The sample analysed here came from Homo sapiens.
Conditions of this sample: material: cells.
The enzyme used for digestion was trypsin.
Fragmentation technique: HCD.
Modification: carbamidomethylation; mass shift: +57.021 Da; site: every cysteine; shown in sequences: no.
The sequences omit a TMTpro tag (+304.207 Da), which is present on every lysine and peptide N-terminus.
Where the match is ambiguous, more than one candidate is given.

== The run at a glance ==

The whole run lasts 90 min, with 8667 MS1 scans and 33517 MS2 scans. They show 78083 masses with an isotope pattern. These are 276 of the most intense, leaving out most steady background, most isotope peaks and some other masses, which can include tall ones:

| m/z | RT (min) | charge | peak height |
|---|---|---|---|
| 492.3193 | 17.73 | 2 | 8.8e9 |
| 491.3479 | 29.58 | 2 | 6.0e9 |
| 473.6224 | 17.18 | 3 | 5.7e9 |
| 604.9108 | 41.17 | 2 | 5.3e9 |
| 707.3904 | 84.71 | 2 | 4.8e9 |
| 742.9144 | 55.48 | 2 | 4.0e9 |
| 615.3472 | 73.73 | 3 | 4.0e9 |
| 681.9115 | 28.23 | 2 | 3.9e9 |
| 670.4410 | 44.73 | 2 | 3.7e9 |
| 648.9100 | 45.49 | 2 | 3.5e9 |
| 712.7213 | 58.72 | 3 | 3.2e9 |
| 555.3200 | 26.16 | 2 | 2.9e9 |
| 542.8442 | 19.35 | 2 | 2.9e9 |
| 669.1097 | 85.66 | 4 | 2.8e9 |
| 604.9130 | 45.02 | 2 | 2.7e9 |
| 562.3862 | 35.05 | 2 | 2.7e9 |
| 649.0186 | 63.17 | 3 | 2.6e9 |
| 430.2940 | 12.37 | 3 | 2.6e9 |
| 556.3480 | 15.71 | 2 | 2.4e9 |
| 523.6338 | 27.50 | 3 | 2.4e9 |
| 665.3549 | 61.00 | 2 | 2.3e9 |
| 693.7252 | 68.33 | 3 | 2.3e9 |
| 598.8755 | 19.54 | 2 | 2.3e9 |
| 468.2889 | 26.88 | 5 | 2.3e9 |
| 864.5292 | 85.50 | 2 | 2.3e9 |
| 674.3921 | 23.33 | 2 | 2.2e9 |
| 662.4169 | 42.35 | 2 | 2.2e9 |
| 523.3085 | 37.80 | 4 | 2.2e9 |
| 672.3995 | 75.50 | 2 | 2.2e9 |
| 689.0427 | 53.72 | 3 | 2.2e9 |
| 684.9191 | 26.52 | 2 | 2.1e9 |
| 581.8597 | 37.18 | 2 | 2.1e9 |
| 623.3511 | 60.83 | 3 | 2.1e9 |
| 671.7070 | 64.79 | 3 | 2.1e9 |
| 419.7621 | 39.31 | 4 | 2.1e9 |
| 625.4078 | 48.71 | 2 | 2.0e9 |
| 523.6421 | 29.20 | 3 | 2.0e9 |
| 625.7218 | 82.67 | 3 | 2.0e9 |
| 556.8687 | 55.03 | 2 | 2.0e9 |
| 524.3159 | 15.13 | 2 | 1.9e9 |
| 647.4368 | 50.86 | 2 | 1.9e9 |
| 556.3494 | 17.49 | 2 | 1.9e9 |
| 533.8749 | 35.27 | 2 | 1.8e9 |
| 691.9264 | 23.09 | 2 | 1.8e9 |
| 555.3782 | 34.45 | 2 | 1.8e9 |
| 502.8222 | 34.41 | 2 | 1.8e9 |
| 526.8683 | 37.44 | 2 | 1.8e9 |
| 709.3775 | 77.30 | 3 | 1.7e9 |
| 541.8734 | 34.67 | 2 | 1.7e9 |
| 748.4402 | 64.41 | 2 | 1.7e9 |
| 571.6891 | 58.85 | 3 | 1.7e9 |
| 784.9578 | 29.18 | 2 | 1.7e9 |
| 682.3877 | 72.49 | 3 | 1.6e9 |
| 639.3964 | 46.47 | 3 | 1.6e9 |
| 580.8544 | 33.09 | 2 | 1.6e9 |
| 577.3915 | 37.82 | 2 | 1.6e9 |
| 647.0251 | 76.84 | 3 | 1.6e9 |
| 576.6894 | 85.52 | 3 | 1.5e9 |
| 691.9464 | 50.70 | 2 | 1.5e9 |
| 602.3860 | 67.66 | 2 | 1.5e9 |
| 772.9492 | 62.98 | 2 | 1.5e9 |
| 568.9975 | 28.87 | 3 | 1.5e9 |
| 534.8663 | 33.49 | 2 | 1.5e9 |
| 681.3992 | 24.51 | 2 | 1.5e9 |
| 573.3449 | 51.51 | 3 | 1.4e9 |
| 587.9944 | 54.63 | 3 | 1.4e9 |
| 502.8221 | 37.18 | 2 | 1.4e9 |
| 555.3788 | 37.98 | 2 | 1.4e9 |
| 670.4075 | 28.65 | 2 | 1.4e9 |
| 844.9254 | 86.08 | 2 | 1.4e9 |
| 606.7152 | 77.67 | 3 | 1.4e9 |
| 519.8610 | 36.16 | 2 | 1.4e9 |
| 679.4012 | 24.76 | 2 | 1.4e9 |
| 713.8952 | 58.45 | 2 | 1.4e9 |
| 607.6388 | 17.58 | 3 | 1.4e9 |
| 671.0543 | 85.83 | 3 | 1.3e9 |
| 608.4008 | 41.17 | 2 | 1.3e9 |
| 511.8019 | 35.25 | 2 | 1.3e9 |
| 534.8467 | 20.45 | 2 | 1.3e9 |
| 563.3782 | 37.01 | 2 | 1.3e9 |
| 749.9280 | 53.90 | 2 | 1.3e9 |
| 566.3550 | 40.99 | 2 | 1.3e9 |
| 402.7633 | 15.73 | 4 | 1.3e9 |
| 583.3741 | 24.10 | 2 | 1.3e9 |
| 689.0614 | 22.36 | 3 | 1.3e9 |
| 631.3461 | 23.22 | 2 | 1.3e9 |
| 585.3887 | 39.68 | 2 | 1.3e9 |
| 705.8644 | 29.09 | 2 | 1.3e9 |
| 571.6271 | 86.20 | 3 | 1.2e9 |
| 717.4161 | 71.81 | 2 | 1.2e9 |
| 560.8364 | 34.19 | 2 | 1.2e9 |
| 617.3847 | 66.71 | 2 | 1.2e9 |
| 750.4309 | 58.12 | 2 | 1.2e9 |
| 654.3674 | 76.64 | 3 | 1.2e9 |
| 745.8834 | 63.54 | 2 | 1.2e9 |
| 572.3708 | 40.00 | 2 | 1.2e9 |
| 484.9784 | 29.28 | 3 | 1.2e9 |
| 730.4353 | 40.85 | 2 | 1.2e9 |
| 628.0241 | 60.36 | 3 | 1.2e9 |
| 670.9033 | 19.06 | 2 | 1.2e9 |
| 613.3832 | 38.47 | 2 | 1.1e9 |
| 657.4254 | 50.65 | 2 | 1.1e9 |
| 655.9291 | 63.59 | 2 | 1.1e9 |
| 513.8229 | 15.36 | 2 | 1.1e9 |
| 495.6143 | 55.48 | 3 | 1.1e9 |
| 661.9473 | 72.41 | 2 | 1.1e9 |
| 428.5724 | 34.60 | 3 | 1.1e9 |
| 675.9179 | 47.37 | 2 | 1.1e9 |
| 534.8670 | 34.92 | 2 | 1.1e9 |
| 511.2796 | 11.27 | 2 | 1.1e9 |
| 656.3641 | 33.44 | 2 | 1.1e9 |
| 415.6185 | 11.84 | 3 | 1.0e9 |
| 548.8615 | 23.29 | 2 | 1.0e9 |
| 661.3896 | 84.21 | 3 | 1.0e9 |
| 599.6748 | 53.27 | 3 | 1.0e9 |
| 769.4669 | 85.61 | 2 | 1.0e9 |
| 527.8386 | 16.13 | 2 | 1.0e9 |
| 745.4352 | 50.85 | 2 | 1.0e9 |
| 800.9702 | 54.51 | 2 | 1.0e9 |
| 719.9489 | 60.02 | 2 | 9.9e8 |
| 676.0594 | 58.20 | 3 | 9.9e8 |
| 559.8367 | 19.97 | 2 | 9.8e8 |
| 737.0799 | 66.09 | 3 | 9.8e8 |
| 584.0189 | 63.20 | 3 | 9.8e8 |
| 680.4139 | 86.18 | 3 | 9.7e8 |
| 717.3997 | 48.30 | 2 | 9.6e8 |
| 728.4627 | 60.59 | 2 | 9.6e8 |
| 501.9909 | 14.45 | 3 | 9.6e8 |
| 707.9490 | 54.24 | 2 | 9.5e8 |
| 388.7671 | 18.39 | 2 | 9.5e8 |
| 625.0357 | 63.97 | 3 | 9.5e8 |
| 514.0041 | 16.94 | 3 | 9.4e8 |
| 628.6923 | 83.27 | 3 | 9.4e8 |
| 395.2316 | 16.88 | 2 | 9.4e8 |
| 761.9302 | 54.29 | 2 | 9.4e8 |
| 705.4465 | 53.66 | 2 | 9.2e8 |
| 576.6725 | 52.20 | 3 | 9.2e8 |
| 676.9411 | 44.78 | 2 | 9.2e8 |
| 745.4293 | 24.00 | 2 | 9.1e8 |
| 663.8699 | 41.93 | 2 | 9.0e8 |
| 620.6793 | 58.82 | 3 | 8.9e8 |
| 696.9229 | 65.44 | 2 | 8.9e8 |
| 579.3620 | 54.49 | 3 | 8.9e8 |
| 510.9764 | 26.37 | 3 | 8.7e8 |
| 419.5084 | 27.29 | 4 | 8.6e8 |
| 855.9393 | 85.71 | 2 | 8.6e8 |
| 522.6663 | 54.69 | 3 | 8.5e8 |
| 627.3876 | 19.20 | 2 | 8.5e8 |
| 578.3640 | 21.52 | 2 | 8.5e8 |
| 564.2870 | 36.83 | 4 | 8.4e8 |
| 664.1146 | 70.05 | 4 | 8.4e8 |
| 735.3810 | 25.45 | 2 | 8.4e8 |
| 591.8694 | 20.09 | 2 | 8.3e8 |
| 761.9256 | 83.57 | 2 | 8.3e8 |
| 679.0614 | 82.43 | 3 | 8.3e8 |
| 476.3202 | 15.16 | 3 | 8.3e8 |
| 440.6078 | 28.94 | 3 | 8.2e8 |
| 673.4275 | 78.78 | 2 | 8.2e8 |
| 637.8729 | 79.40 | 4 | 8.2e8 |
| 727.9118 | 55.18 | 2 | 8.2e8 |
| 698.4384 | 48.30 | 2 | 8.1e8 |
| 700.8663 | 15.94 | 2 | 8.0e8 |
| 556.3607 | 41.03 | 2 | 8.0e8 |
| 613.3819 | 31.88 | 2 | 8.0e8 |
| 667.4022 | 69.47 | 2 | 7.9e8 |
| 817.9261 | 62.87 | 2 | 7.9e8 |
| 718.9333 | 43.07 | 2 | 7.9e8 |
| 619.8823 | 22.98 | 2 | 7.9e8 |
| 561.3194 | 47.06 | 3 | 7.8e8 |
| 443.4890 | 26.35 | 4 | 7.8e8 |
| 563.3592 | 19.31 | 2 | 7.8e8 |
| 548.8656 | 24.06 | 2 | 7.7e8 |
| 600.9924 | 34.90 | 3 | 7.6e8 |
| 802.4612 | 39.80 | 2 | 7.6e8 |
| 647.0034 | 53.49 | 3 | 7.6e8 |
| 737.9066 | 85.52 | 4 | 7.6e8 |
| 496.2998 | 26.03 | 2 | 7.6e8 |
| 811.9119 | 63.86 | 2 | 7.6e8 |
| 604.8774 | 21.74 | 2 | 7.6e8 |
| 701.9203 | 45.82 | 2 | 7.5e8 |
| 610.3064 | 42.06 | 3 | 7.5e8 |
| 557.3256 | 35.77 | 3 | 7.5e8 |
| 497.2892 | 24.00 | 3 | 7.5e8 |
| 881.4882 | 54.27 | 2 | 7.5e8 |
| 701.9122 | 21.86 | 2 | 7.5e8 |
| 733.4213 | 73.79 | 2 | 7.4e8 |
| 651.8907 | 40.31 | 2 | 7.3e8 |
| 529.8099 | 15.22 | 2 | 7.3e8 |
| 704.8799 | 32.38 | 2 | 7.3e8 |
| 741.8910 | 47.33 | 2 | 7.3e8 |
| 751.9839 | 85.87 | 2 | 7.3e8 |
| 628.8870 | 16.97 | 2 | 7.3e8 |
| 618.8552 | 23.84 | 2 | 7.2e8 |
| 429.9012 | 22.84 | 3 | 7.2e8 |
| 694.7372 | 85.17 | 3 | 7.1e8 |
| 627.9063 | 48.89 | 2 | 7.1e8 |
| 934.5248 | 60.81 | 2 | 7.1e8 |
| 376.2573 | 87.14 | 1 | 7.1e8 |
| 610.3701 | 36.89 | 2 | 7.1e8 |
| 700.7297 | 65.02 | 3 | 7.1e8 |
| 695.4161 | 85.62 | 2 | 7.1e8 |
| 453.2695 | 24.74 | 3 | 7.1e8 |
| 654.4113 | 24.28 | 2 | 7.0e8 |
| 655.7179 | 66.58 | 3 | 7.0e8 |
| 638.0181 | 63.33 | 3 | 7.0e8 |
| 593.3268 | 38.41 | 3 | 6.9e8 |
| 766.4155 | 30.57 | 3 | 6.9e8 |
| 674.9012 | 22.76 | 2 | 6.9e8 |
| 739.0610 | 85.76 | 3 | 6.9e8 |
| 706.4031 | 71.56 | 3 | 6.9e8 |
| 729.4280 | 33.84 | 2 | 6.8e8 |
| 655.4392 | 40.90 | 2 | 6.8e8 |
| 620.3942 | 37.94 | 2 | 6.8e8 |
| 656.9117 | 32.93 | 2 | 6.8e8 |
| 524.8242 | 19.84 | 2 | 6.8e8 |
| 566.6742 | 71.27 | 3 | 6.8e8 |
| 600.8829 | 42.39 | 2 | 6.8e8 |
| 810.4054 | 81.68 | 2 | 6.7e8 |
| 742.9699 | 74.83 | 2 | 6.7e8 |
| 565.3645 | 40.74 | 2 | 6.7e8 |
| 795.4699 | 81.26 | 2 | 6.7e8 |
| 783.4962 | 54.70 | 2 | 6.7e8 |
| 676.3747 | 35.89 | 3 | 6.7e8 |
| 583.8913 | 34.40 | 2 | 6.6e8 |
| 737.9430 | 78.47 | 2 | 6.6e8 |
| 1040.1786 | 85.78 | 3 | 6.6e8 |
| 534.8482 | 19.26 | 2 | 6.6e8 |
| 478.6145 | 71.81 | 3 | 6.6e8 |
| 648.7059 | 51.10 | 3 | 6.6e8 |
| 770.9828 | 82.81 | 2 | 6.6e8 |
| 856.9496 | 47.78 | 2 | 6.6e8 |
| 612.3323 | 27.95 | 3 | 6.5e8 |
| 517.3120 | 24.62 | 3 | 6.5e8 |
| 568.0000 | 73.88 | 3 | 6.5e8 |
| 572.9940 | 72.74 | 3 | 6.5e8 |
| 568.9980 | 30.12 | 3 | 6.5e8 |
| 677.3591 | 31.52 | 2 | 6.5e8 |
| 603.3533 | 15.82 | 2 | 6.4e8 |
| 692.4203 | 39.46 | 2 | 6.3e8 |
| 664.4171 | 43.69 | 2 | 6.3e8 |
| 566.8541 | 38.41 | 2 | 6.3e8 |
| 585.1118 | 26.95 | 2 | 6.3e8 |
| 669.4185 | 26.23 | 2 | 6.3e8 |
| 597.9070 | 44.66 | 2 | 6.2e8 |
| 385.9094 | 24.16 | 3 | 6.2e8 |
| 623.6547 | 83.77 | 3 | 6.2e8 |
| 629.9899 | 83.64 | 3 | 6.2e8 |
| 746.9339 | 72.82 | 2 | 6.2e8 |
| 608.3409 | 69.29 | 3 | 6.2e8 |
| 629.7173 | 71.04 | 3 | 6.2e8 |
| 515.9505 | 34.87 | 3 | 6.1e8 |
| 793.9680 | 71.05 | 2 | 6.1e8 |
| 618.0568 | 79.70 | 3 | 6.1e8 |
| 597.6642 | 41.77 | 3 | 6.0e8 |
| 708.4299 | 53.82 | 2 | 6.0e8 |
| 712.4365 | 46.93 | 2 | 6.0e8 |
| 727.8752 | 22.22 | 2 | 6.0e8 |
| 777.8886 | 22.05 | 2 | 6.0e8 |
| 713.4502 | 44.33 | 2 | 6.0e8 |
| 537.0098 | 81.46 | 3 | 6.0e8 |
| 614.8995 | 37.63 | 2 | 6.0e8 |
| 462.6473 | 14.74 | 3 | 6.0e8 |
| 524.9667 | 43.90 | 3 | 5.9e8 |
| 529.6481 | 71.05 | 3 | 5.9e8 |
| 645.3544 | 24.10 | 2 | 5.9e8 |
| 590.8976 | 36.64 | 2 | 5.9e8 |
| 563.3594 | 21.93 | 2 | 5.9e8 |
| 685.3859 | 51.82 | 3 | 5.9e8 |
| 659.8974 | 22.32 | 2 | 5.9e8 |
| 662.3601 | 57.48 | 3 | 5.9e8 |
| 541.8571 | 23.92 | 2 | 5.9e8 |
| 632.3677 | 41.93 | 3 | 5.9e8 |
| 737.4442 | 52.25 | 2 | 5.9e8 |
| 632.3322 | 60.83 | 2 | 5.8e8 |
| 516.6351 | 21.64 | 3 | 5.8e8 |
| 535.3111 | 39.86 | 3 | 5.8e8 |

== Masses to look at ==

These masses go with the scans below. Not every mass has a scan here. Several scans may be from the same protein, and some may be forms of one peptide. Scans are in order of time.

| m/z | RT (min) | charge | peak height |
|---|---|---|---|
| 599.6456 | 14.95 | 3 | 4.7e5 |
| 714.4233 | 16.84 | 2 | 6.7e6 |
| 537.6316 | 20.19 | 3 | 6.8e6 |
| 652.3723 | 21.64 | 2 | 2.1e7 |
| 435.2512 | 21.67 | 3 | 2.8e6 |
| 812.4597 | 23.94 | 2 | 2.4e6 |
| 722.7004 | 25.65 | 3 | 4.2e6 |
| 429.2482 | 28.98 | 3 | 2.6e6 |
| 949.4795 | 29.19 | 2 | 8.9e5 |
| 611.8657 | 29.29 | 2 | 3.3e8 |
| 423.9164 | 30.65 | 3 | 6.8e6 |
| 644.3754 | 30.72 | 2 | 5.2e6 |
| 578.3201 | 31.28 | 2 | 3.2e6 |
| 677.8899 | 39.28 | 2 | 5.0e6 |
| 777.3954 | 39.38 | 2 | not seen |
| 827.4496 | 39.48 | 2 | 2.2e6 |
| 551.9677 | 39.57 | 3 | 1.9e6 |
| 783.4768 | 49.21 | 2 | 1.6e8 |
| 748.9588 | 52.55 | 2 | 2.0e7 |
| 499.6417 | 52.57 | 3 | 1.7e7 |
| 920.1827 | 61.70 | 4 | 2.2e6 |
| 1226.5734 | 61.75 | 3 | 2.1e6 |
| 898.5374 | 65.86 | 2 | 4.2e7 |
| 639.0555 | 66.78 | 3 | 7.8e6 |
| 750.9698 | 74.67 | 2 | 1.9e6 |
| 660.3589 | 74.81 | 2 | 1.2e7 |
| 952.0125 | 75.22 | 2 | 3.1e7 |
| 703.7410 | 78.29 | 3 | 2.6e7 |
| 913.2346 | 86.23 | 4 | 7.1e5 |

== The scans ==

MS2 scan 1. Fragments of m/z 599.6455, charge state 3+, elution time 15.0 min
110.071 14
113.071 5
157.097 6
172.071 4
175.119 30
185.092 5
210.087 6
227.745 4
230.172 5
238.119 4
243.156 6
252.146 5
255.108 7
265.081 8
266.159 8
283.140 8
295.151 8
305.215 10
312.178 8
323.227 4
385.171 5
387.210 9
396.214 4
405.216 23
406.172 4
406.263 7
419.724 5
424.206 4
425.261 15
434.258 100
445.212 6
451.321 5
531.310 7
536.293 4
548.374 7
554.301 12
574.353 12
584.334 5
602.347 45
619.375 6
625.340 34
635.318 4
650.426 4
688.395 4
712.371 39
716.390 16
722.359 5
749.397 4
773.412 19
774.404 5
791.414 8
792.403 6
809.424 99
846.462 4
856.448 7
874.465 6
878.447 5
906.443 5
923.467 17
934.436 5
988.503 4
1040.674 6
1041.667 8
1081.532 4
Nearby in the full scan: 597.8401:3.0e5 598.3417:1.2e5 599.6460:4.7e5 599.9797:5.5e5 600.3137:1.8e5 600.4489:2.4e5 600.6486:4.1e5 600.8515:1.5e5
Identified fragments:
- y1, 175.119
- y2, 312.178
- y3, 425.261
- y4, 554.301
- y5, 625.340
- y6, 712.371
- y7, 809.424
- y7^2, 405.216
- y8, 923.467
- y10, 1081.532
- b1, 434.258
- b2, 531.310
- b3, 602.347
- b4, 716.390
- b5, 773.412
- b6, 874.465
- b7, 988.503
- y2-17, 295.151
- y4-18, 536.293
- y7-18, 791.414
- y7-17, 792.403
- y7-18^2, 396.214
- y8-17, 906.443
- b3-18, 584.334
- b6-18, 856.448
- a1, 406.263
- a3, 574.353
- a4, 688.395
- a6, 846.462
- internal-PS-28, 157.097
- internal-NG, 172.071
- internal-PS, 185.092
- internal-PAN, 283.140
- internal-PSAE, 385.171
- internal-PSAELH, 635.318
- imm(H), 110.071
- intact tag, 305.215
Putative peptide: EPANGTNPSAELHR [0.99]

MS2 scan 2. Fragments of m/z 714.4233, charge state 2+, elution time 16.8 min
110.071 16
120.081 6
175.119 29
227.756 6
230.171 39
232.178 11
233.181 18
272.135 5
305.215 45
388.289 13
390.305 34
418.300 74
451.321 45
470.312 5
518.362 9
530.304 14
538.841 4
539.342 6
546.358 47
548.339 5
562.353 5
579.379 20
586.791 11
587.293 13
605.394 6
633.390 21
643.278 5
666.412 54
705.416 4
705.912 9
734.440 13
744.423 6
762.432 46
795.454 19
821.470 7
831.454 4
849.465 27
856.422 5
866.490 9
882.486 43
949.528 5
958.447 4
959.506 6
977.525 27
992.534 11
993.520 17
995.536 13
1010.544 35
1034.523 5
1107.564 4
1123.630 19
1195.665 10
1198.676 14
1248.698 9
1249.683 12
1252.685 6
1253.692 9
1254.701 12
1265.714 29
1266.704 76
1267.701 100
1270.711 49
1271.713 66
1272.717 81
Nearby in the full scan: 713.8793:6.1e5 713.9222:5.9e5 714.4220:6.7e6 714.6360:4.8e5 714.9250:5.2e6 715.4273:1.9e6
Identified fragments:
- y1, 451.321
- y2, 579.379
- y3, 666.412
- y4, 795.454
- y5, 882.486
- y6, 1010.544
- b1, 418.300
- b2, 546.358
- b3, 633.390
- b4, 762.432
- b5, 849.465
- b6, 977.525
- y2-17, 562.353
- y6-18, 992.534
- y6-17, 993.520
- b4-18, 744.423
- b5-18, 831.454
- b6-18, 959.506
- a1, 390.305
- a2, 518.362
- a3, 605.394
- a4, 734.440
- a5, 821.470
- a6, 949.528
- parent-18^2, 705.416
- parent-17^2, 705.912
- intact tag, 305.215
Putative peptide: LQSESQK [0.99]

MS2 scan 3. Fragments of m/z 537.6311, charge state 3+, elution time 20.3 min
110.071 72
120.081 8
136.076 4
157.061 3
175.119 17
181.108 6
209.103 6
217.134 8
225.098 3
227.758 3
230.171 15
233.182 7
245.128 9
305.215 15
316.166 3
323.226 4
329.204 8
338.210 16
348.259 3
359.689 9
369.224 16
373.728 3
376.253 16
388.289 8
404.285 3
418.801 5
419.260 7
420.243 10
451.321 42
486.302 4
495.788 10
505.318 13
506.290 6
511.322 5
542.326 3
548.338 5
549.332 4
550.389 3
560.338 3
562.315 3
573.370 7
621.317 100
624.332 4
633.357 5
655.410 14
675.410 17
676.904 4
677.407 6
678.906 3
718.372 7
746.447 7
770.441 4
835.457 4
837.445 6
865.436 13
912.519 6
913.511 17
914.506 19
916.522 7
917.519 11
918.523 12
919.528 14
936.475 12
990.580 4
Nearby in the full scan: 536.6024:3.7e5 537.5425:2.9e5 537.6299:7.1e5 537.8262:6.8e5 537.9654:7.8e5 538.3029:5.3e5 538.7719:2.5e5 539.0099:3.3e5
Identified fragments:
- y1, 451.321
- y3, 675.410
- y3^2, 338.210
- y4, 746.447
- y4^2, 373.728
- y6, 990.580
- y6^2, 495.788
- b1, 419.260
- b2, 506.290
- b3, 621.317
- b4, 718.372
- b5, 865.436
- b6, 936.475
- y3-18^2, 329.204
- a5, 837.445
- internal-AH-28, 181.108
- internal-AH, 209.103
- internal-PF-28, 217.134
- internal-HS, 225.098
- internal-PF, 245.128
- internal-PFA, 316.166
- imm(H), 110.071
- imm(F), 120.081
- intact tag, 305.215
Putative peptide: NSDPFAHSK [0.99]

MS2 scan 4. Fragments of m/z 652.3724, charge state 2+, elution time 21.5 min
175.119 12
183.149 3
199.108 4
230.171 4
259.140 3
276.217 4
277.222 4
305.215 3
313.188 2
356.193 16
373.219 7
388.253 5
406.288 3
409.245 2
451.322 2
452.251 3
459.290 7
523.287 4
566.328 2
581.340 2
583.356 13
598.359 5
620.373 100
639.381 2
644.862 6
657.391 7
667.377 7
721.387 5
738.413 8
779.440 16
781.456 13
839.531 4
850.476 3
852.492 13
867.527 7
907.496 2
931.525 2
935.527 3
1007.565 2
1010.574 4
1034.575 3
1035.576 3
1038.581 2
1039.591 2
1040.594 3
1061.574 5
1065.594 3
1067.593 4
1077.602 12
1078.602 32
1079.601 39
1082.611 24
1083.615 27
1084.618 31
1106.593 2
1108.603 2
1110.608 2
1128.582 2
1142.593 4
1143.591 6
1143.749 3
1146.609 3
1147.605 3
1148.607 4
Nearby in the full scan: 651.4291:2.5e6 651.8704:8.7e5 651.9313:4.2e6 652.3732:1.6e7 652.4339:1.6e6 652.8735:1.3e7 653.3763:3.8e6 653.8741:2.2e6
Identified fragments:
- y1, 175.119
- y3, 373.219
- y5, 583.356
- y7, 781.456
- y8, 852.492
- b1, 452.251
- b2, 523.287
- b4, 721.387
- b6, 931.525
- y2-17, 259.140
- y3-17, 356.193
- y5-17, 566.328
- y6-17, 667.377
- b2-64, 459.290
- b4-64, 657.391
- b6-64, 867.527
- b7-18, 1010.574
- parent-64^2, 620.373
- intact tag, 305.215
Putative peptide: M(+15.99)APTPIPTR [0.99]

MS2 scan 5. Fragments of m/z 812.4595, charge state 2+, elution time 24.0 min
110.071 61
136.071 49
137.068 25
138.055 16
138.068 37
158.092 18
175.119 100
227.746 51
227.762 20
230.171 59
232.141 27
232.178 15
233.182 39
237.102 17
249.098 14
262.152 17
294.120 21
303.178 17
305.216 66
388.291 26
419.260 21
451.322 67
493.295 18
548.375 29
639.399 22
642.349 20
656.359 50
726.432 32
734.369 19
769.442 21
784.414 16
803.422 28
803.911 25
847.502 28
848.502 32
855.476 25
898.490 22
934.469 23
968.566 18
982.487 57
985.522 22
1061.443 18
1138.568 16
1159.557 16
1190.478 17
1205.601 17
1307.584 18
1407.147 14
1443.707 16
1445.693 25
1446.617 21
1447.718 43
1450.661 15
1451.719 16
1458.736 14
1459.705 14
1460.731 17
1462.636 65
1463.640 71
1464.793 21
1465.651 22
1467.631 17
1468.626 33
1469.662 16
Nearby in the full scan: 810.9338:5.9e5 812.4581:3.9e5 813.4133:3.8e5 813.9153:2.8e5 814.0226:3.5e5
Identified fragments:
- y1, 451.322
- y3, 639.399
- y4, 726.432
- y5, 855.476
- y6, 968.566
- b2, 493.295
- b3, 656.359
- b4, 769.442
- b5, 898.490
- b6, 985.522
- intact tag, 305.216
Putative peptide: STYIESSTK [0.99]

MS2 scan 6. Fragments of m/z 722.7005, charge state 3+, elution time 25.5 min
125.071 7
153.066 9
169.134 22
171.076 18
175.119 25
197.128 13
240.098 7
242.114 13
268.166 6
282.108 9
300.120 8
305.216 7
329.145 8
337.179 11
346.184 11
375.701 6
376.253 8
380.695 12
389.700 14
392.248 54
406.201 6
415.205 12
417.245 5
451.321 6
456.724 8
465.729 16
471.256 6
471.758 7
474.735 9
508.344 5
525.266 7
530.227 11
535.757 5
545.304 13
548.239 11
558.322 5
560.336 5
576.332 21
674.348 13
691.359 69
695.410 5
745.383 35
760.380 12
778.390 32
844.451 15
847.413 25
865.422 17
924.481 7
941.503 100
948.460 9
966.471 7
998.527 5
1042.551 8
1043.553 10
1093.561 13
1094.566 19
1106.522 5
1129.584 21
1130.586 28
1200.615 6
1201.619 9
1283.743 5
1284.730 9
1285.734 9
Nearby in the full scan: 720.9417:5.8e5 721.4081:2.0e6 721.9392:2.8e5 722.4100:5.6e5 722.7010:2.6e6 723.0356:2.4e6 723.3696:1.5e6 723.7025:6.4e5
Identified fragments:
- y1, 175.119
- y3, 417.245
- y4, 545.304
- y5, 674.348
- y6, 745.383
- y7, 844.451
- y8, 941.503
- y8^2, 471.256
- y9, 1042.551
- y10, 1129.584
- y11, 1200.615
- b1, 392.248
- b3, 576.332
- b4, 691.359
- b5, 778.390
- b6, 865.422
- b7, 966.471
- y8-17, 924.481
- b3-18, 558.322
- b5-18, 760.380
- b6-18, 847.413
- b7-18, 948.460
- b9-18, 1106.522
- internal-PV-28, 169.134
- internal-PV, 197.128
- internal-PVA, 268.166
- internal-PSD-18, 282.108
- internal-PSD, 300.120
- internal-AEQ, 329.145
- internal-PVAEQ, 525.266
- intact tag, 305.216
- y10 13C, 1130.586
- y11 13C, 1201.619
Putative peptide: SPSDSSTASTPVAEQIER [0.99]

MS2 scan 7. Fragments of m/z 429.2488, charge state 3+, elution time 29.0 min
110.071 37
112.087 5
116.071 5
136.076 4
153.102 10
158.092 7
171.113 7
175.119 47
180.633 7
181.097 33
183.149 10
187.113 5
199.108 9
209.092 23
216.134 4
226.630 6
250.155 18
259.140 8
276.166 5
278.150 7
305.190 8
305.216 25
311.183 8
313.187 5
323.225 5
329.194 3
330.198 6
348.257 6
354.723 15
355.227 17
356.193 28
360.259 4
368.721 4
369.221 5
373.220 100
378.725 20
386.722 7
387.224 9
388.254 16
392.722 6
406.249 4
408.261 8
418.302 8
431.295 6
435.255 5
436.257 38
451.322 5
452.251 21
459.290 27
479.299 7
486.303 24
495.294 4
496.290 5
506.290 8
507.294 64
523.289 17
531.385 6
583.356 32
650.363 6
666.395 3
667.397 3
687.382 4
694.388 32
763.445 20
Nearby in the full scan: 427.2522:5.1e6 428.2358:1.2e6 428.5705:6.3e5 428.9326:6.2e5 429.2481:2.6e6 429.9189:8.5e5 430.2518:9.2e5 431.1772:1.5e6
Relative to scan 4, this peptide measures about 18.01 Da lighter. The peaks in common include scan 4's b1, b2, y1, y3 and y5. Moved by the same mass: scan 4's y7 to 763.445.
Identified fragments:
- y1, 175.119
- y2, 276.166
- y3, 373.220
- y3^2, 187.113
- y4, 486.303
- y5, 583.356
- y6, 666.395
- y7, 763.445
- b1, 452.251
- b2, 523.289
- y1-17, 158.092
- y2-17, 259.140
- y3-17, 356.193
- b2-64, 459.290
- a2, 495.294
- internal-PT(-18.01)P, 278.150
- imm(R-17), 112.087
- intact tag, 305.216
Putative peptide: M(+15.99)APT(-18.01)PIPTR [0.90]

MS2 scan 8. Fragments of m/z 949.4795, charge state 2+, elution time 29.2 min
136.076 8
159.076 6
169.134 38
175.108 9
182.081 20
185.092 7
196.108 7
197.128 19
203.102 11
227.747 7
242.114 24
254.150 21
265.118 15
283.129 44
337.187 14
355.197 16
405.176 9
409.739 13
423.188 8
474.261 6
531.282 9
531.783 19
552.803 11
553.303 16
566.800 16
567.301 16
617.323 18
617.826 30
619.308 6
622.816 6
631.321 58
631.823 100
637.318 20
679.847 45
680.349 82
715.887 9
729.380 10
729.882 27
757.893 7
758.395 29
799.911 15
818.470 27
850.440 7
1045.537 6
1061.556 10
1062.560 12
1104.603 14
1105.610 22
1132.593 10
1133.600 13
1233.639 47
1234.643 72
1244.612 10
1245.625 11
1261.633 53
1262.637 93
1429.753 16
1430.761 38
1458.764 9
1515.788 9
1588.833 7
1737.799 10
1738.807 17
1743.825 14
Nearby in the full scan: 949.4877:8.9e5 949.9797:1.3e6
Identified fragments:
- y1, 182.081
- y2, 283.129
- y6, 637.318
- b4, 818.470
- b6, 1061.556
- b7, 1132.593
- b7^2, 566.800
- b8, 1261.633
- b8^2, 631.321
- b9^2, 679.847
- b10^2, 729.380
- b11^2, 757.893
- y2-18, 265.118
- y4-18, 423.188
- y6-18, 619.308
- b8-17, 1244.612
- b12-17^2, 799.911
- a7, 1104.603
- a8, 1233.639
- internal-PVG, 254.150
- internal-PVGT, 355.197
- imm(Y), 136.076
- b7^2 13C, 567.301
- b6 13C, 1062.560
- b7 13C, 1133.600
- b8-17 13C, 1245.625
Putative peptide: LREDENAEPVGTTY [0.99]

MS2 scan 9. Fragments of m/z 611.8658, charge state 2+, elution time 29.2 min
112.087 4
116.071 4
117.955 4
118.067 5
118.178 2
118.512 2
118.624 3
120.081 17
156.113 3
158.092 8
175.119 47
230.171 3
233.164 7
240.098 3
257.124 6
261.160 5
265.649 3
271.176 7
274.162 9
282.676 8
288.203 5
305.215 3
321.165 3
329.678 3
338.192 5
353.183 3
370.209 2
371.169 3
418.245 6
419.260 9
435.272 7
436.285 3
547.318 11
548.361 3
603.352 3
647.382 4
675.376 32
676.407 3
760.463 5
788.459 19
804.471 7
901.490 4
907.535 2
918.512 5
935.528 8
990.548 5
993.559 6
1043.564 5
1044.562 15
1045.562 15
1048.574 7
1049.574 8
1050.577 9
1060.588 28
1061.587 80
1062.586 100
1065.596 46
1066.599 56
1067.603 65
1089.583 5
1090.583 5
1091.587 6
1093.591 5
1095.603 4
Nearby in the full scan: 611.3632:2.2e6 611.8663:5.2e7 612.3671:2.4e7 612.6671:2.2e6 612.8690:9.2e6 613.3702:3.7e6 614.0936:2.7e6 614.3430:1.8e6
Identified fragments:
- y1, 175.119
- y2, 288.203
- y3, 435.272
- y4, 548.361
- y6, 804.471
- b1, 419.260
- b2, 547.318
- b3, 675.376
- b4, 788.459
- b5, 935.528
- y1-17, 158.092
- y2-17, 271.176
- y3-17, 418.245
- a3, 647.382
- a4, 760.463
- a5, 907.535
- parent-17^2, 603.352
- internal-QQI, 370.209
- imm(R-17), 112.087
- imm(F), 120.081
- intact tag, 305.215
Putative peptide: NQQIFLR [0.99]

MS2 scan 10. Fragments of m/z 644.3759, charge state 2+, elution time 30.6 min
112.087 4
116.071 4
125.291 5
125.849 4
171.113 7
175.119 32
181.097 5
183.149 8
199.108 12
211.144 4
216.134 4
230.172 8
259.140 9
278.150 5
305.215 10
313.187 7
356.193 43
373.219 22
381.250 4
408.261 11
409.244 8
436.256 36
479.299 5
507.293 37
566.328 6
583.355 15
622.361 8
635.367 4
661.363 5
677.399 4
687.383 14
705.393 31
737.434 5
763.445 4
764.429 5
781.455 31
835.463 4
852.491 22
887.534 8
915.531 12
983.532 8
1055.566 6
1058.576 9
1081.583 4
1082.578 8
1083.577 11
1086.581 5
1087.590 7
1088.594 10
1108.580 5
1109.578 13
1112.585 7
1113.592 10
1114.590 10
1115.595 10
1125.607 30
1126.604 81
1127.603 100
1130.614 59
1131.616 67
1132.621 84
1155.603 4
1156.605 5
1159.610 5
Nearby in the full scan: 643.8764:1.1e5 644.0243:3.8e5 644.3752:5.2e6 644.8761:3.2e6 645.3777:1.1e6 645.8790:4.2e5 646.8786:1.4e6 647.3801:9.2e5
Against scan 4, the neutral mass is about 15.99 Da lighter. The peaks in common include that scan's y1, y3, y5, y7 and y8. Moved by the same mass: scan 4's b1 to 436.256, b2 to 507.293, b4 to 705.393, b6 to 915.531.
Identified fragments:
- y1, 175.119
- y3, 373.219
- y5, 583.355
- y7, 781.455
- y8, 852.491
- b1, 436.256
- b2, 507.293
- b4, 705.393
- b6, 915.531
- y2-17, 259.140
- y3-17, 356.193
- y5-17, 566.328
- y7-18, 763.445
- y7-17, 764.429
- y8-17, 835.463
- b4-18, 687.383
- a1, 408.261
- a2, 479.299
- a4, 677.399
- a6, 887.534
- parent-18^2, 635.367
- internal-PTPI, 409.244
- imm(R-17), 112.087
- intact tag, 305.215
Putative peptide: MAPTPIPTR [0.99]

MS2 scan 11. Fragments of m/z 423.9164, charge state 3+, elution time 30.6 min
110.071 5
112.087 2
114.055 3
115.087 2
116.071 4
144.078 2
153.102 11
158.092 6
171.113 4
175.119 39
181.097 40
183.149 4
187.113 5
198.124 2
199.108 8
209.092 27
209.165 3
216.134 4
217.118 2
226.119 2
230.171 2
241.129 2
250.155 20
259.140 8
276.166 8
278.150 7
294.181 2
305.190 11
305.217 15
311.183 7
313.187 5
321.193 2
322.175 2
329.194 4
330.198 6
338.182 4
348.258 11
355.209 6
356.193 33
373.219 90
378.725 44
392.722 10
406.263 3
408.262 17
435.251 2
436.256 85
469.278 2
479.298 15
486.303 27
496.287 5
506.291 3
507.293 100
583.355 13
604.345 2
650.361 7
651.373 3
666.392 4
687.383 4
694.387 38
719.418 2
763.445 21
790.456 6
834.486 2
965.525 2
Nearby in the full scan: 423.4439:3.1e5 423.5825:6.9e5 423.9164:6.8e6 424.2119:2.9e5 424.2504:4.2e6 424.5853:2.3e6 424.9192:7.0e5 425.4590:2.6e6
Compared with scan 7, the neutral mass is about 16.00 Da lighter. The peaks in common include scan 7's y1, y2, y3, y3^2, y4, y5, y6 and y7. Shifted by that mass: scan 7's b1 to 436.256, b2 to 507.293.
Identified fragments:
- y1, 175.119
- y2, 276.166
- y3, 373.219
- y3^2, 187.113
- y4, 486.303
- y5, 583.355
- y6, 666.392
- y7, 763.445
- y8, 834.486
- b1, 436.256
- b2, 507.293
- b3, 604.345
- b4, 687.383
- y1-17, 158.092
- y2-17, 259.140
- y3-18, 355.209
- y3-17, 356.193
- y4-17, 469.278
- a1, 408.262
- a2, 479.298
- internal-PT(-18.01)-28, 153.102
- internal-PT-28, 171.113
- internal-PT(-18.01), 181.097
- internal-PT, 199.108
- internal-PT(-18.01)P, 278.150
- internal-T(-18.01)PI, 294.181
- imm(R-17), 112.087
- intact tag, 305.217
Putative peptide: MAPT(-18.01)PIPTR [0.90]

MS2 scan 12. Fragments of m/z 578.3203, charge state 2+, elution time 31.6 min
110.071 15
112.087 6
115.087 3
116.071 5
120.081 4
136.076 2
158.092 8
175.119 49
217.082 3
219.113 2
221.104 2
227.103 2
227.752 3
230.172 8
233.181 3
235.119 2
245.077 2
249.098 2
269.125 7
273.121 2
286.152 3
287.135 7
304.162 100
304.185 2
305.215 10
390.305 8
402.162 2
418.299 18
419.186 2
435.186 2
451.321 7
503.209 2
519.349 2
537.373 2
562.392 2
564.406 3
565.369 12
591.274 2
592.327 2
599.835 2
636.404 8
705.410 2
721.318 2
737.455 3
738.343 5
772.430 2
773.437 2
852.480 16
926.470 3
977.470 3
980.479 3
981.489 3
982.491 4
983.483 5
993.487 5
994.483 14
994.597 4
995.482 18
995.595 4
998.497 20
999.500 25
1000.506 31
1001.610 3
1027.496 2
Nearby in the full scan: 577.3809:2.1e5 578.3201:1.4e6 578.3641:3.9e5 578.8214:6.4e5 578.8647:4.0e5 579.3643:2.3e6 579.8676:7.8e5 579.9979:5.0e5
Identified fragments:
- y1, 175.119
- y2, 304.162
- y3, 419.186
- y5, 591.274
- y6, 738.343
- b1, 418.299
- b2, 565.369
- b3, 636.404
- b4, 737.455
- b5, 852.480
- y1-17, 158.092
- y2-18, 286.152
- y2-17, 287.135
- y3-17, 402.162
- y4-17, 503.209
- y6-17, 721.318
- a1, 390.305
- a2, 537.373
- internal-TD, 217.082
- internal-FA, 219.113
- internal-DE, 245.077
- internal-FATD, 435.186
- imm(R-17), 112.087
- imm(F), 120.081
- intact tag, 305.215
Putative peptide: LFATDER [0.99]

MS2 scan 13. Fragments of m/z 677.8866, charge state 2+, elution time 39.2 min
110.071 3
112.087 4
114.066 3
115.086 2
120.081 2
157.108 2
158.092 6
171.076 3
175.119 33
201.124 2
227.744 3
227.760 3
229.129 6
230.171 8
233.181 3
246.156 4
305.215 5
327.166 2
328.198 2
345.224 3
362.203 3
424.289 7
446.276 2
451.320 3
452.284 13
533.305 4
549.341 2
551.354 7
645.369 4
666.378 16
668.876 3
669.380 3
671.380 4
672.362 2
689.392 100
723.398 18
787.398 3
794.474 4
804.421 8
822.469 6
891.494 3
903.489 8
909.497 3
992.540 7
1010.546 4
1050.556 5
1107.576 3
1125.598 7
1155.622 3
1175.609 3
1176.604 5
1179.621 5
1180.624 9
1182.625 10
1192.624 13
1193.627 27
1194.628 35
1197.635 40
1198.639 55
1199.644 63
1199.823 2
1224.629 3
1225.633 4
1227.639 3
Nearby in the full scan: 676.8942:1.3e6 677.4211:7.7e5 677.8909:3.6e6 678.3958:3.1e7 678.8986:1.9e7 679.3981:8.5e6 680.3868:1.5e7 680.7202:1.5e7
Identified fragments:
- y1, 175.119
- y2, 246.156
- y3, 345.224
- y4, 446.276
- y5, 533.305
- y7, 689.392
- y8, 804.421
- y9, 903.489
- b1, 452.284
- b2, 551.354
- b3, 666.378
- b4, 723.398
- b5, 822.469
- b6, 909.497
- b7, 1010.546
- y1-18, 157.108
- y1-17, 158.092
- y2-17, 229.129
- y3-17, 328.198
- y7-18, 671.380
- y7-17, 672.362
- y8-17, 787.398
- b6-18, 891.494
- b7-18, 992.540
- a1, 424.289
- a5, 794.474
- parent-18^2, 668.876
- parent-17^2, 669.380
- internal-TV, 201.124
- imm(R-17), 112.087
- imm(F), 120.081
- intact tag, 305.215
Putative peptide: FVDGVSTVAR [0.99]

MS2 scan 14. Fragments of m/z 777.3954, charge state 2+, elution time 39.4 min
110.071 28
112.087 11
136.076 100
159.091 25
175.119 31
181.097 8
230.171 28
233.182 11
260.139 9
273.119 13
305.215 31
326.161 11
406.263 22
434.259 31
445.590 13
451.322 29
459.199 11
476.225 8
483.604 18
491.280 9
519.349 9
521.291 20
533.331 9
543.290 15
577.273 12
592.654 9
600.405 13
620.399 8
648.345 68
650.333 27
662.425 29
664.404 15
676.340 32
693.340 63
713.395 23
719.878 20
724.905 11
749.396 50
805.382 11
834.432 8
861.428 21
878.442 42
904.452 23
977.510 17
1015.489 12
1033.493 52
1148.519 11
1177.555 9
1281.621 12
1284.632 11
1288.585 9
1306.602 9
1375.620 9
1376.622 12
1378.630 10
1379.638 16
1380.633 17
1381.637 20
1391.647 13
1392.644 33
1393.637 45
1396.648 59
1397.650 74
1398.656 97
Identified fragments:
- y3, 476.225
- y4, 577.273
- y5, 676.340
- y6, 805.382
- y7, 904.452
- y8, 1033.493
- y9, 1148.519
- b1, 406.263
- b2, 521.291
- b3, 650.333
- b4, 749.396
- b5, 878.442
- b6, 977.510
- y2-17, 273.119
- y3-17, 459.199
- y8-18, 1015.489
- imm(R-17), 112.087
- imm(W), 159.091
- intact tag, 305.215
Putative peptide: TDEVEVTWRD [0.99]

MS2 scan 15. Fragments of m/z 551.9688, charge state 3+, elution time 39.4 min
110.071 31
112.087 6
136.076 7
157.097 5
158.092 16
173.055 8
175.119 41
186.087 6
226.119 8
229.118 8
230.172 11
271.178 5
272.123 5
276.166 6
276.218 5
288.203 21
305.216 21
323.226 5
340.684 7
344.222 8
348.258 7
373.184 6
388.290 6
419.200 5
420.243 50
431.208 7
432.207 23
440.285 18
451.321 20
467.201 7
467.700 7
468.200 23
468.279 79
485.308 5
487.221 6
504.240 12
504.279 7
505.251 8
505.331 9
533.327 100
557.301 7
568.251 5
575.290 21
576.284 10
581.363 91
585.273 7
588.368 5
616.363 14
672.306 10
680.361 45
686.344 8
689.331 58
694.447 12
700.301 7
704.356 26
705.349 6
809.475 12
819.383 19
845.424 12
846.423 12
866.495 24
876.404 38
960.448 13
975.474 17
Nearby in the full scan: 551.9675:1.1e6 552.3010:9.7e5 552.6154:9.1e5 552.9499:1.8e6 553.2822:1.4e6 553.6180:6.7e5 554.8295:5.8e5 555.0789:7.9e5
Identified fragments:
- y1, 175.119
- y2, 276.166
- y5, 575.290
- y6, 689.331
- y8, 845.424
- y9, 960.448
- b1, 468.279
- b2, 581.363
- b3, 694.447
- b4, 809.475
- b5, 866.495
- y1-17, 158.092
- y3-17, 373.184
- y4-17, 487.221
- y6-17, 672.306
- a1, 440.285
- internal-N(+0.98)GV, 272.123
- imm(R-17), 112.087
- imm(Y), 136.076
- intact tag, 305.216
- y8 13C, 846.423
Putative peptide: YLIN(+0.98)GVNANNTR [0.99]

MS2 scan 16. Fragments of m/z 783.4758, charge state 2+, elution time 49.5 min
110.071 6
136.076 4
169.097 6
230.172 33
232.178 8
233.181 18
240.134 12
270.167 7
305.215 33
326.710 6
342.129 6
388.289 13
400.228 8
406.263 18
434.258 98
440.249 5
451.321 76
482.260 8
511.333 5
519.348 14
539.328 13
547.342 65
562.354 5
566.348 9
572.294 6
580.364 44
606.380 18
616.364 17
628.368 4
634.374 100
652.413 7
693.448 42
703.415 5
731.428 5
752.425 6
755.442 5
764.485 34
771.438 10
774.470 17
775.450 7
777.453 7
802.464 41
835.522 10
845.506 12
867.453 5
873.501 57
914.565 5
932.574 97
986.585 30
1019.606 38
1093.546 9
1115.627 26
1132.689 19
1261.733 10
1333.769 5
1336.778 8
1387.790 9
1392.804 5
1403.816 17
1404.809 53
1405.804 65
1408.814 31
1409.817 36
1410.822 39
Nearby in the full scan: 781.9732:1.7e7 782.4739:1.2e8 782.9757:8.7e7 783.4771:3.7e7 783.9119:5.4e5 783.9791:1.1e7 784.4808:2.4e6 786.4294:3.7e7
Identified fragments:
- y1, 451.321
- y2, 580.364
- y3, 693.448
- y4, 764.485
- y5, 835.522
- y6, 932.574
- y7, 1019.606
- y8, 1132.689
- b1, 434.258
- b2, 547.342
- b3, 634.374
- b4, 731.428
- b5, 802.464
- b6, 873.501
- b7, 986.585
- b8, 1115.627
- y2-18, 562.354
- y6-18, 914.565
- b3-18, 616.364
- a1, 406.263
- a2, 519.348
- a3, 606.380
- a6, 845.506
- parent-18^2, 774.470
- internal-PA, 169.097
- internal-PAA, 240.134
- internal-PAALE, 482.260
- intact tag, 305.215
Putative peptide: ELSPAALEK [0.99]

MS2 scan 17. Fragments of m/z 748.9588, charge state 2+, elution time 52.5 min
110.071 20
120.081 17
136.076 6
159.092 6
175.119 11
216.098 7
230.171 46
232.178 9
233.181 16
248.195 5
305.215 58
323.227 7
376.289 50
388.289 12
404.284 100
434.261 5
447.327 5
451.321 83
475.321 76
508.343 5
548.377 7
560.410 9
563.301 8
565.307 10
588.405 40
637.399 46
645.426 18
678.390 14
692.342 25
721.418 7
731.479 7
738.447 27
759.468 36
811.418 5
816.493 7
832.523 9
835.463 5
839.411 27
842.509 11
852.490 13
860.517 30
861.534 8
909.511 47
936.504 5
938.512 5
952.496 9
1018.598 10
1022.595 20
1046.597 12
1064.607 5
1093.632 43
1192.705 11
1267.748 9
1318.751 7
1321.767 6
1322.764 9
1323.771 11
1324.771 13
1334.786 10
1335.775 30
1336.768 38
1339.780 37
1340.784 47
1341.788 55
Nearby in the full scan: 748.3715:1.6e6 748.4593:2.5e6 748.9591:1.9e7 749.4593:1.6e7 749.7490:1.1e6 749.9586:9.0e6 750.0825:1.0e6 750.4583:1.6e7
Identified fragments:
- y1, 451.321
- y2, 637.399
- y3, 738.447
- y4, 852.490
- y5, 909.511
- y6, 1022.595
- y7, 1093.632
- b1, 404.284
- b2, 475.321
- b3, 588.405
- b4, 645.426
- b5, 759.468
- b6, 860.517
- b7, 1046.597
- y3-17, 721.418
- y4-17, 835.463
- b6-18, 842.509
- a1, 376.289
- a2, 447.327
- a3, 560.410
- a5, 731.479
- a6, 832.523
- a7, 1018.598
- internal-NT, 216.098
- imm(W), 159.092
- intact tag, 305.215
Putative peptide: VALGNTWK [0.99]

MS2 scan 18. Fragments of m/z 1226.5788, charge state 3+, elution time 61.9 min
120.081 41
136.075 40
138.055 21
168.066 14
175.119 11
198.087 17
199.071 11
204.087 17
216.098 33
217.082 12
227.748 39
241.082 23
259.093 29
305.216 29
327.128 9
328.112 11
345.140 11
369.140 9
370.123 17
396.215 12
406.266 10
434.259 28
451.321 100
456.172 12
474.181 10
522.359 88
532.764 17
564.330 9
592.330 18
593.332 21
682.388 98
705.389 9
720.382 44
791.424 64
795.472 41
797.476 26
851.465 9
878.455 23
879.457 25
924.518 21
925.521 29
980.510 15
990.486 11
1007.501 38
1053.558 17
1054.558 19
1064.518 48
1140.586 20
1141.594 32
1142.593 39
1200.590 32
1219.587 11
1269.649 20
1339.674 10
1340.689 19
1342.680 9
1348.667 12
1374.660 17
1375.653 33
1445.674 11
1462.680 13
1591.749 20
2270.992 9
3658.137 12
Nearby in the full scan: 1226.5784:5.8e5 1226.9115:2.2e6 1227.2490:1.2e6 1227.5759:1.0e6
Identified fragments:
- y1, 451.321
- y2, 522.359
- y3, 682.388
- y4, 795.472
- y5, 924.518
- y6, 1053.558
- y7, 1140.586
- y9, 1339.674
- b1, 434.259
- b3, 592.330
- b4, 720.382
- b5, 791.424
- b6, 878.455
- b7, 1007.501
- b8, 1064.518
- b10, 1374.660
- a1, 406.266
- a3, 564.330
- internal-SQ-18, 198.087
- internal-SE-18, 199.071
- internal-SQ, 216.098
- internal-SE, 217.082
- internal-EE-18, 241.082
- internal-EE, 259.093
- internal-SQE-18, 327.128
- internal-SQE, 345.140
- internal-SQEE, 474.181
- imm(F), 120.081
- imm(Y), 136.075
- intact tag, 305.216
- b6 13C, 879.457
- y6 13C, 1054.558
Putative peptide: EGTQASEGYFSQSQEEEFAQSEELCAK [0.99]

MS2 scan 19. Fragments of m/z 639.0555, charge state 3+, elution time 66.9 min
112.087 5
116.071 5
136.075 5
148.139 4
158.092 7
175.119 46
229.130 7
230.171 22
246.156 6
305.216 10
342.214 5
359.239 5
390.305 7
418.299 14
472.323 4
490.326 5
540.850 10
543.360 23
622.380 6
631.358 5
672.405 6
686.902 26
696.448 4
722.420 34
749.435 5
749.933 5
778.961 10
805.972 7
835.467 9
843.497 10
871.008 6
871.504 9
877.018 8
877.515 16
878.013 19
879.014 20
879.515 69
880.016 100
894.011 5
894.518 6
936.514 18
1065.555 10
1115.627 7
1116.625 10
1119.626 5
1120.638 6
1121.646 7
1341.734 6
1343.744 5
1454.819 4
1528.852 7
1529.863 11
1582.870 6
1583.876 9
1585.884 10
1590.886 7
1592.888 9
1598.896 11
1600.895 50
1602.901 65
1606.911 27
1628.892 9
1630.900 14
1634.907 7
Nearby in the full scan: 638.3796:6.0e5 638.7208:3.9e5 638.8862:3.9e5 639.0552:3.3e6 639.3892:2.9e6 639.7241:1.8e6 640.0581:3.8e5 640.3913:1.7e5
Identified fragments:
- y1, 175.119
- y2, 246.156
- y3, 359.239
- y4, 472.323
- y5, 543.360
- y6, 672.405
- y7, 835.467
- y8, 936.514
- y9, 1065.555
- y10^2, 749.435
- b1, 418.299
- b3^2, 490.326
- b4^2, 540.850
- b5^2, 622.380
- b6^2, 686.902
- b7^2, 722.420
- b8^2, 778.961
- y1-17, 158.092
- y2-17, 229.130
- y3-17, 342.214
- a1, 390.305
- imm(R-17), 112.087
- imm(Y), 136.075
- intact tag, 305.216
- y10^2 13C, 749.933
Putative peptide: LKETYEALLAR [0.99]

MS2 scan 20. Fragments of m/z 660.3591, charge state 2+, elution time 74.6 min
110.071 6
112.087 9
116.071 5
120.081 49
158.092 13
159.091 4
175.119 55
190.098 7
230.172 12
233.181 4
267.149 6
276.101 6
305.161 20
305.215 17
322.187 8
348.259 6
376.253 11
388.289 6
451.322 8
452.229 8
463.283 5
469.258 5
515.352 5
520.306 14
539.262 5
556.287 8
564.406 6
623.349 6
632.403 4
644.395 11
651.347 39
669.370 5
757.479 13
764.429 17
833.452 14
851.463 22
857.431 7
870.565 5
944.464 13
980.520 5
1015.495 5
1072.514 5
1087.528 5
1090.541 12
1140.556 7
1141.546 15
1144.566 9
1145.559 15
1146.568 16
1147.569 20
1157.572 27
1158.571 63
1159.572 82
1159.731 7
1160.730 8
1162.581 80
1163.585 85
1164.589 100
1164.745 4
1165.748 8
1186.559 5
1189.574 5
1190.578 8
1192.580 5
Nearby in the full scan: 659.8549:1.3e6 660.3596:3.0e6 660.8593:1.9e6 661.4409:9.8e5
Identified fragments:
- y1, 175.119
- y2, 322.187
- y3, 469.258
- y4, 556.287
- y5, 669.370
- y7, 857.431
- y8, 944.464
- b1, 376.253
- b2, 463.283
- b3, 520.306
- b4, 651.347
- b5, 764.429
- b6, 851.463
- y1-17, 158.092
- y2-17, 305.161
- y3-17, 452.229
- y4-17, 539.262
- b6-18, 833.452
- b7-18, 980.520
- a1, 348.259
- a4, 623.349
- internal-SGM, 276.101
- imm(R-17), 112.087
- imm(F), 120.081
- intact tag, 305.215
Putative peptide: ASGMLSFFR [0.99]

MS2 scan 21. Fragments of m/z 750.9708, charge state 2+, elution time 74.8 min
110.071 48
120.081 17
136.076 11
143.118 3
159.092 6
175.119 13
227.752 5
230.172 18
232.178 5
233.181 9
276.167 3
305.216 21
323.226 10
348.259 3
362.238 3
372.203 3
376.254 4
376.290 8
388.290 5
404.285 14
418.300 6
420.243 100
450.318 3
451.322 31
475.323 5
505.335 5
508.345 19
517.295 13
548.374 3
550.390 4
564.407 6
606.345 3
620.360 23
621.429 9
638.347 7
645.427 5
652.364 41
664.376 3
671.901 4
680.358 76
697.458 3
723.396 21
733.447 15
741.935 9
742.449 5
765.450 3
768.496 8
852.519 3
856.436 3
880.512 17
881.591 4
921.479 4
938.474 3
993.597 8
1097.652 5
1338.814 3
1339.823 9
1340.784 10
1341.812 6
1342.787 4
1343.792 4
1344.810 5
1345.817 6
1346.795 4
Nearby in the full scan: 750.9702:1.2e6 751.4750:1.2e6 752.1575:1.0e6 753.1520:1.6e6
Identified fragments:
- y1, 451.322
- y2, 508.345
- y3, 621.429
- y4, 768.496
- y5, 881.591
- y7, 1097.652
- b1, 404.285
- b2, 505.335
- b3, 620.360
- b4, 733.447
- b5, 880.512
- b6, 993.597
- a1, 376.290
- a5, 852.519
- parent-17^2, 742.449
- imm(F), 120.081
- intact tag, 305.216
Putative peptide: VTDLFIGK [0.99]

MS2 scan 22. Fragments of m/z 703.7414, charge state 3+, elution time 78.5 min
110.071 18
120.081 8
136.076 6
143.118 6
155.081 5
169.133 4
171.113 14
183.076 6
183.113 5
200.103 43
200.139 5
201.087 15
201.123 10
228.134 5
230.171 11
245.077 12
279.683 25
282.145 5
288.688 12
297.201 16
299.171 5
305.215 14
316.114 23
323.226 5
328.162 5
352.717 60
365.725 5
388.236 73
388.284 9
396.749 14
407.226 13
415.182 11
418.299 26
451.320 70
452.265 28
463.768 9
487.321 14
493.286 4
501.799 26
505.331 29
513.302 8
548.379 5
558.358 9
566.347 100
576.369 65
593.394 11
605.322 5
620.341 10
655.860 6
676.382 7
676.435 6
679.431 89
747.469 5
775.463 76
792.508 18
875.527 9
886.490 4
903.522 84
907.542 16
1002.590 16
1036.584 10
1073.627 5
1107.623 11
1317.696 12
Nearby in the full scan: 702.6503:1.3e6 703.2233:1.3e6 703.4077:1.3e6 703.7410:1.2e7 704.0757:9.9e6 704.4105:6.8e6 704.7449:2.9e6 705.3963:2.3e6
Identified fragments:
- y1, 451.320
- y2, 566.347
- y3, 679.431
- y4, 792.508
- y5, 907.542
- y6, 1036.584
- y7, 1107.623
- b1, 418.299
- b2, 505.331
- b3, 576.369
- b5, 775.463
- b6, 903.522
- b7, 1002.590
- b8, 1073.627
- b10, 1317.696
- b2-18, 487.321
- b3-18, 558.358
- b6-17, 886.490
- a5, 747.469
- a6, 875.527
- internal-VA-28, 143.118
- internal-VA, 171.113
- internal-AE-18, 183.076
- internal-AQ, 200.103
- internal-QV-28, 200.139
- internal-AE, 201.087
- internal-QV, 228.134
- internal-ED, 245.077
- internal-AQV, 299.171
- internal-AED, 316.114
- internal-QAQ, 328.162
- internal-VAED, 415.182
- intact tag, 305.215
Putative peptide: LSAQAQVAEDILDK [0.99]

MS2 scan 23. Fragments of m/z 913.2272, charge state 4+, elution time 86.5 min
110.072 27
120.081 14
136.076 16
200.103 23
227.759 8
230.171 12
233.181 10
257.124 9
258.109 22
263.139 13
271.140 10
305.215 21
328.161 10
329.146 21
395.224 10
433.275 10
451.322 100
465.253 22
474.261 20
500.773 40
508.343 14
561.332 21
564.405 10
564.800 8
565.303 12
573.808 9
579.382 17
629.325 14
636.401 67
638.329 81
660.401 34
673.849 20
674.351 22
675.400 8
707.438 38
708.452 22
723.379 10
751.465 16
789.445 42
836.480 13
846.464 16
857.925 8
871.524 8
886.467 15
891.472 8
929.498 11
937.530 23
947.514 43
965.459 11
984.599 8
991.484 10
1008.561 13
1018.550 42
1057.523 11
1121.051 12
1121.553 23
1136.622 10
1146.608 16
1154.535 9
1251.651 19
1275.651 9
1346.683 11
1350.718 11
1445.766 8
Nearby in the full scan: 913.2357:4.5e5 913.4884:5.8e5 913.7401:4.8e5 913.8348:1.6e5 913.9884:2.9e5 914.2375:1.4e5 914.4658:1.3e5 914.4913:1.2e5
Identified fragments:
- y1, 451.322
- y2, 579.382
- y3, 636.401
- y4, 707.438
- y5, 836.480
- y6, 937.530
- y7, 1008.561
- y8, 1136.622
- y9, 1251.651
- y10, 1350.718
- b1, 433.275
- b2, 561.332
- b3, 660.401
- b4, 789.445
- b5, 846.464
- b6, 947.514
- b7, 1018.550
- b8, 1146.608
- b9, 1275.651
- b10, 1346.683
- b11, 1445.766
- b6-18, 929.498
- internal-AQ, 200.103
- internal-QQ, 257.124
- internal-QE, 258.109
- internal-AAQ, 271.140
- internal-AQQ, 328.161
- internal-AQE, 329.146
- intact tag, 305.215
Putative peptide: QQVEGTAQEAVSAAGAAAQQVVDQATEAGQK [0.99]

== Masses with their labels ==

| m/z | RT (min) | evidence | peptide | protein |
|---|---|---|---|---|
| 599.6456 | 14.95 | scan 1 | EPANGTNPSAELHR | AGAP3 |
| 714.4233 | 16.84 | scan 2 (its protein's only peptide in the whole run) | LQSESQK | COG6 (rests on one peptide) |
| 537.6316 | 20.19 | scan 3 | NSDPFAHSK | PIKFYVE |
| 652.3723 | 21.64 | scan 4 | M(+15.99)APTPIPTR | DBN1 |
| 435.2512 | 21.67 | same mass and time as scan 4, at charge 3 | M(+15.99)APTPIPTR | DBN1 |
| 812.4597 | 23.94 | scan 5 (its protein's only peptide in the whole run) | STYIESSTK | CLPTM1 (rests on one peptide) |
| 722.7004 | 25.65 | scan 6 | SPSDSSTASTPVAEQIER | DBN1 |
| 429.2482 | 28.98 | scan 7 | M(+15.99)APT(-18.01)PIPTR | DBN1 |
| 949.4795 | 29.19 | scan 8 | LREDENAEPVGTTY | DBN1 |
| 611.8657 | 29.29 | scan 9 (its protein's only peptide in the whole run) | NQQIFLR | GRB2 (rests on one peptide) |
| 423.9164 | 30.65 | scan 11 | MAPT(-18.01)PIPTR | DBN1 |
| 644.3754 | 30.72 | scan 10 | MAPTPIPTR | DBN1 |
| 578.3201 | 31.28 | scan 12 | LFATDER | OSGEP |
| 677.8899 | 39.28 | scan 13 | FVDGVSTVAR | SMC2 |
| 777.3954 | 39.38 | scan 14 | TDEVEVTWRD | OSGEP |
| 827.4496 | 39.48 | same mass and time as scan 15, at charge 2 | YLIN(+0.98)GVNANNTR | SMC2 |
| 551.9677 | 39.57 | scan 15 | YLIN(+0.98)GVNANNTR | SMC2 |
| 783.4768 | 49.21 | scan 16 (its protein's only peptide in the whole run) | ELSPAALEK | SURF6 (rests on one peptide) |
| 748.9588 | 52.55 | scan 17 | VALGNTWK | SMC2 |
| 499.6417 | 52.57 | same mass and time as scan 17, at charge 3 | VALGNTWK | SMC2 |
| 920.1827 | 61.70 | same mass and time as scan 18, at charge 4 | EGTQASEGYFSQSQEEEFAQSEELCAK | DBN1 |
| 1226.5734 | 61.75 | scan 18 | EGTQASEGYFSQSQEEEFAQSEELCAK | DBN1 |
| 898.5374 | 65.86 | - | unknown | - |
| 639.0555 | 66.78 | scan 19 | LKETYEALLAR | SMC2 |
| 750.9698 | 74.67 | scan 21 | VTDLFIGK | RTTN |
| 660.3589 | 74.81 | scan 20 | ASGMLSFFR | PIKFYVE |
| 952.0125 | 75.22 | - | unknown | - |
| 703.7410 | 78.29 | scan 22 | LSAQAQVAEDILDK | GAPVD1 |
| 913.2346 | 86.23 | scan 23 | QQVEGTAQEAVSAAGAAAQQVVDQATEAGQK | ADIRF |

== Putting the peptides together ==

- Scans 3 and 20: 2 peptides of 1-phosphatidylinositol 3-phosphate 5-kinase (PIKFYVE, Q9Y2I7). These scans cover residues 1166-1174 and 1740-1748 of its 2098 residues.
- Scans 4, 6, 7, 8, 10, 11 and 18: 4 peptides of Drebrin (DBN1, Q16643). These scans cover residues 150-163, 328-354 and 589-615 of its 649 residues.
- Scans 12 and 14: 2 peptides of tRNA N6-adenosine threonylcarbamoyltransferase (OSGEP, Q9NPF4). These scans cover residues 284-290 and 326-335 of its 335 residues.
- Scans 13, 15, 17 and 19: 4 peptides of Structural maintenance of chromosomes protein 2 (SMC2, O95347). These scans cover residues 115-126, 492-502, 1072-1079 and 1161-1170 of its 1197 residues.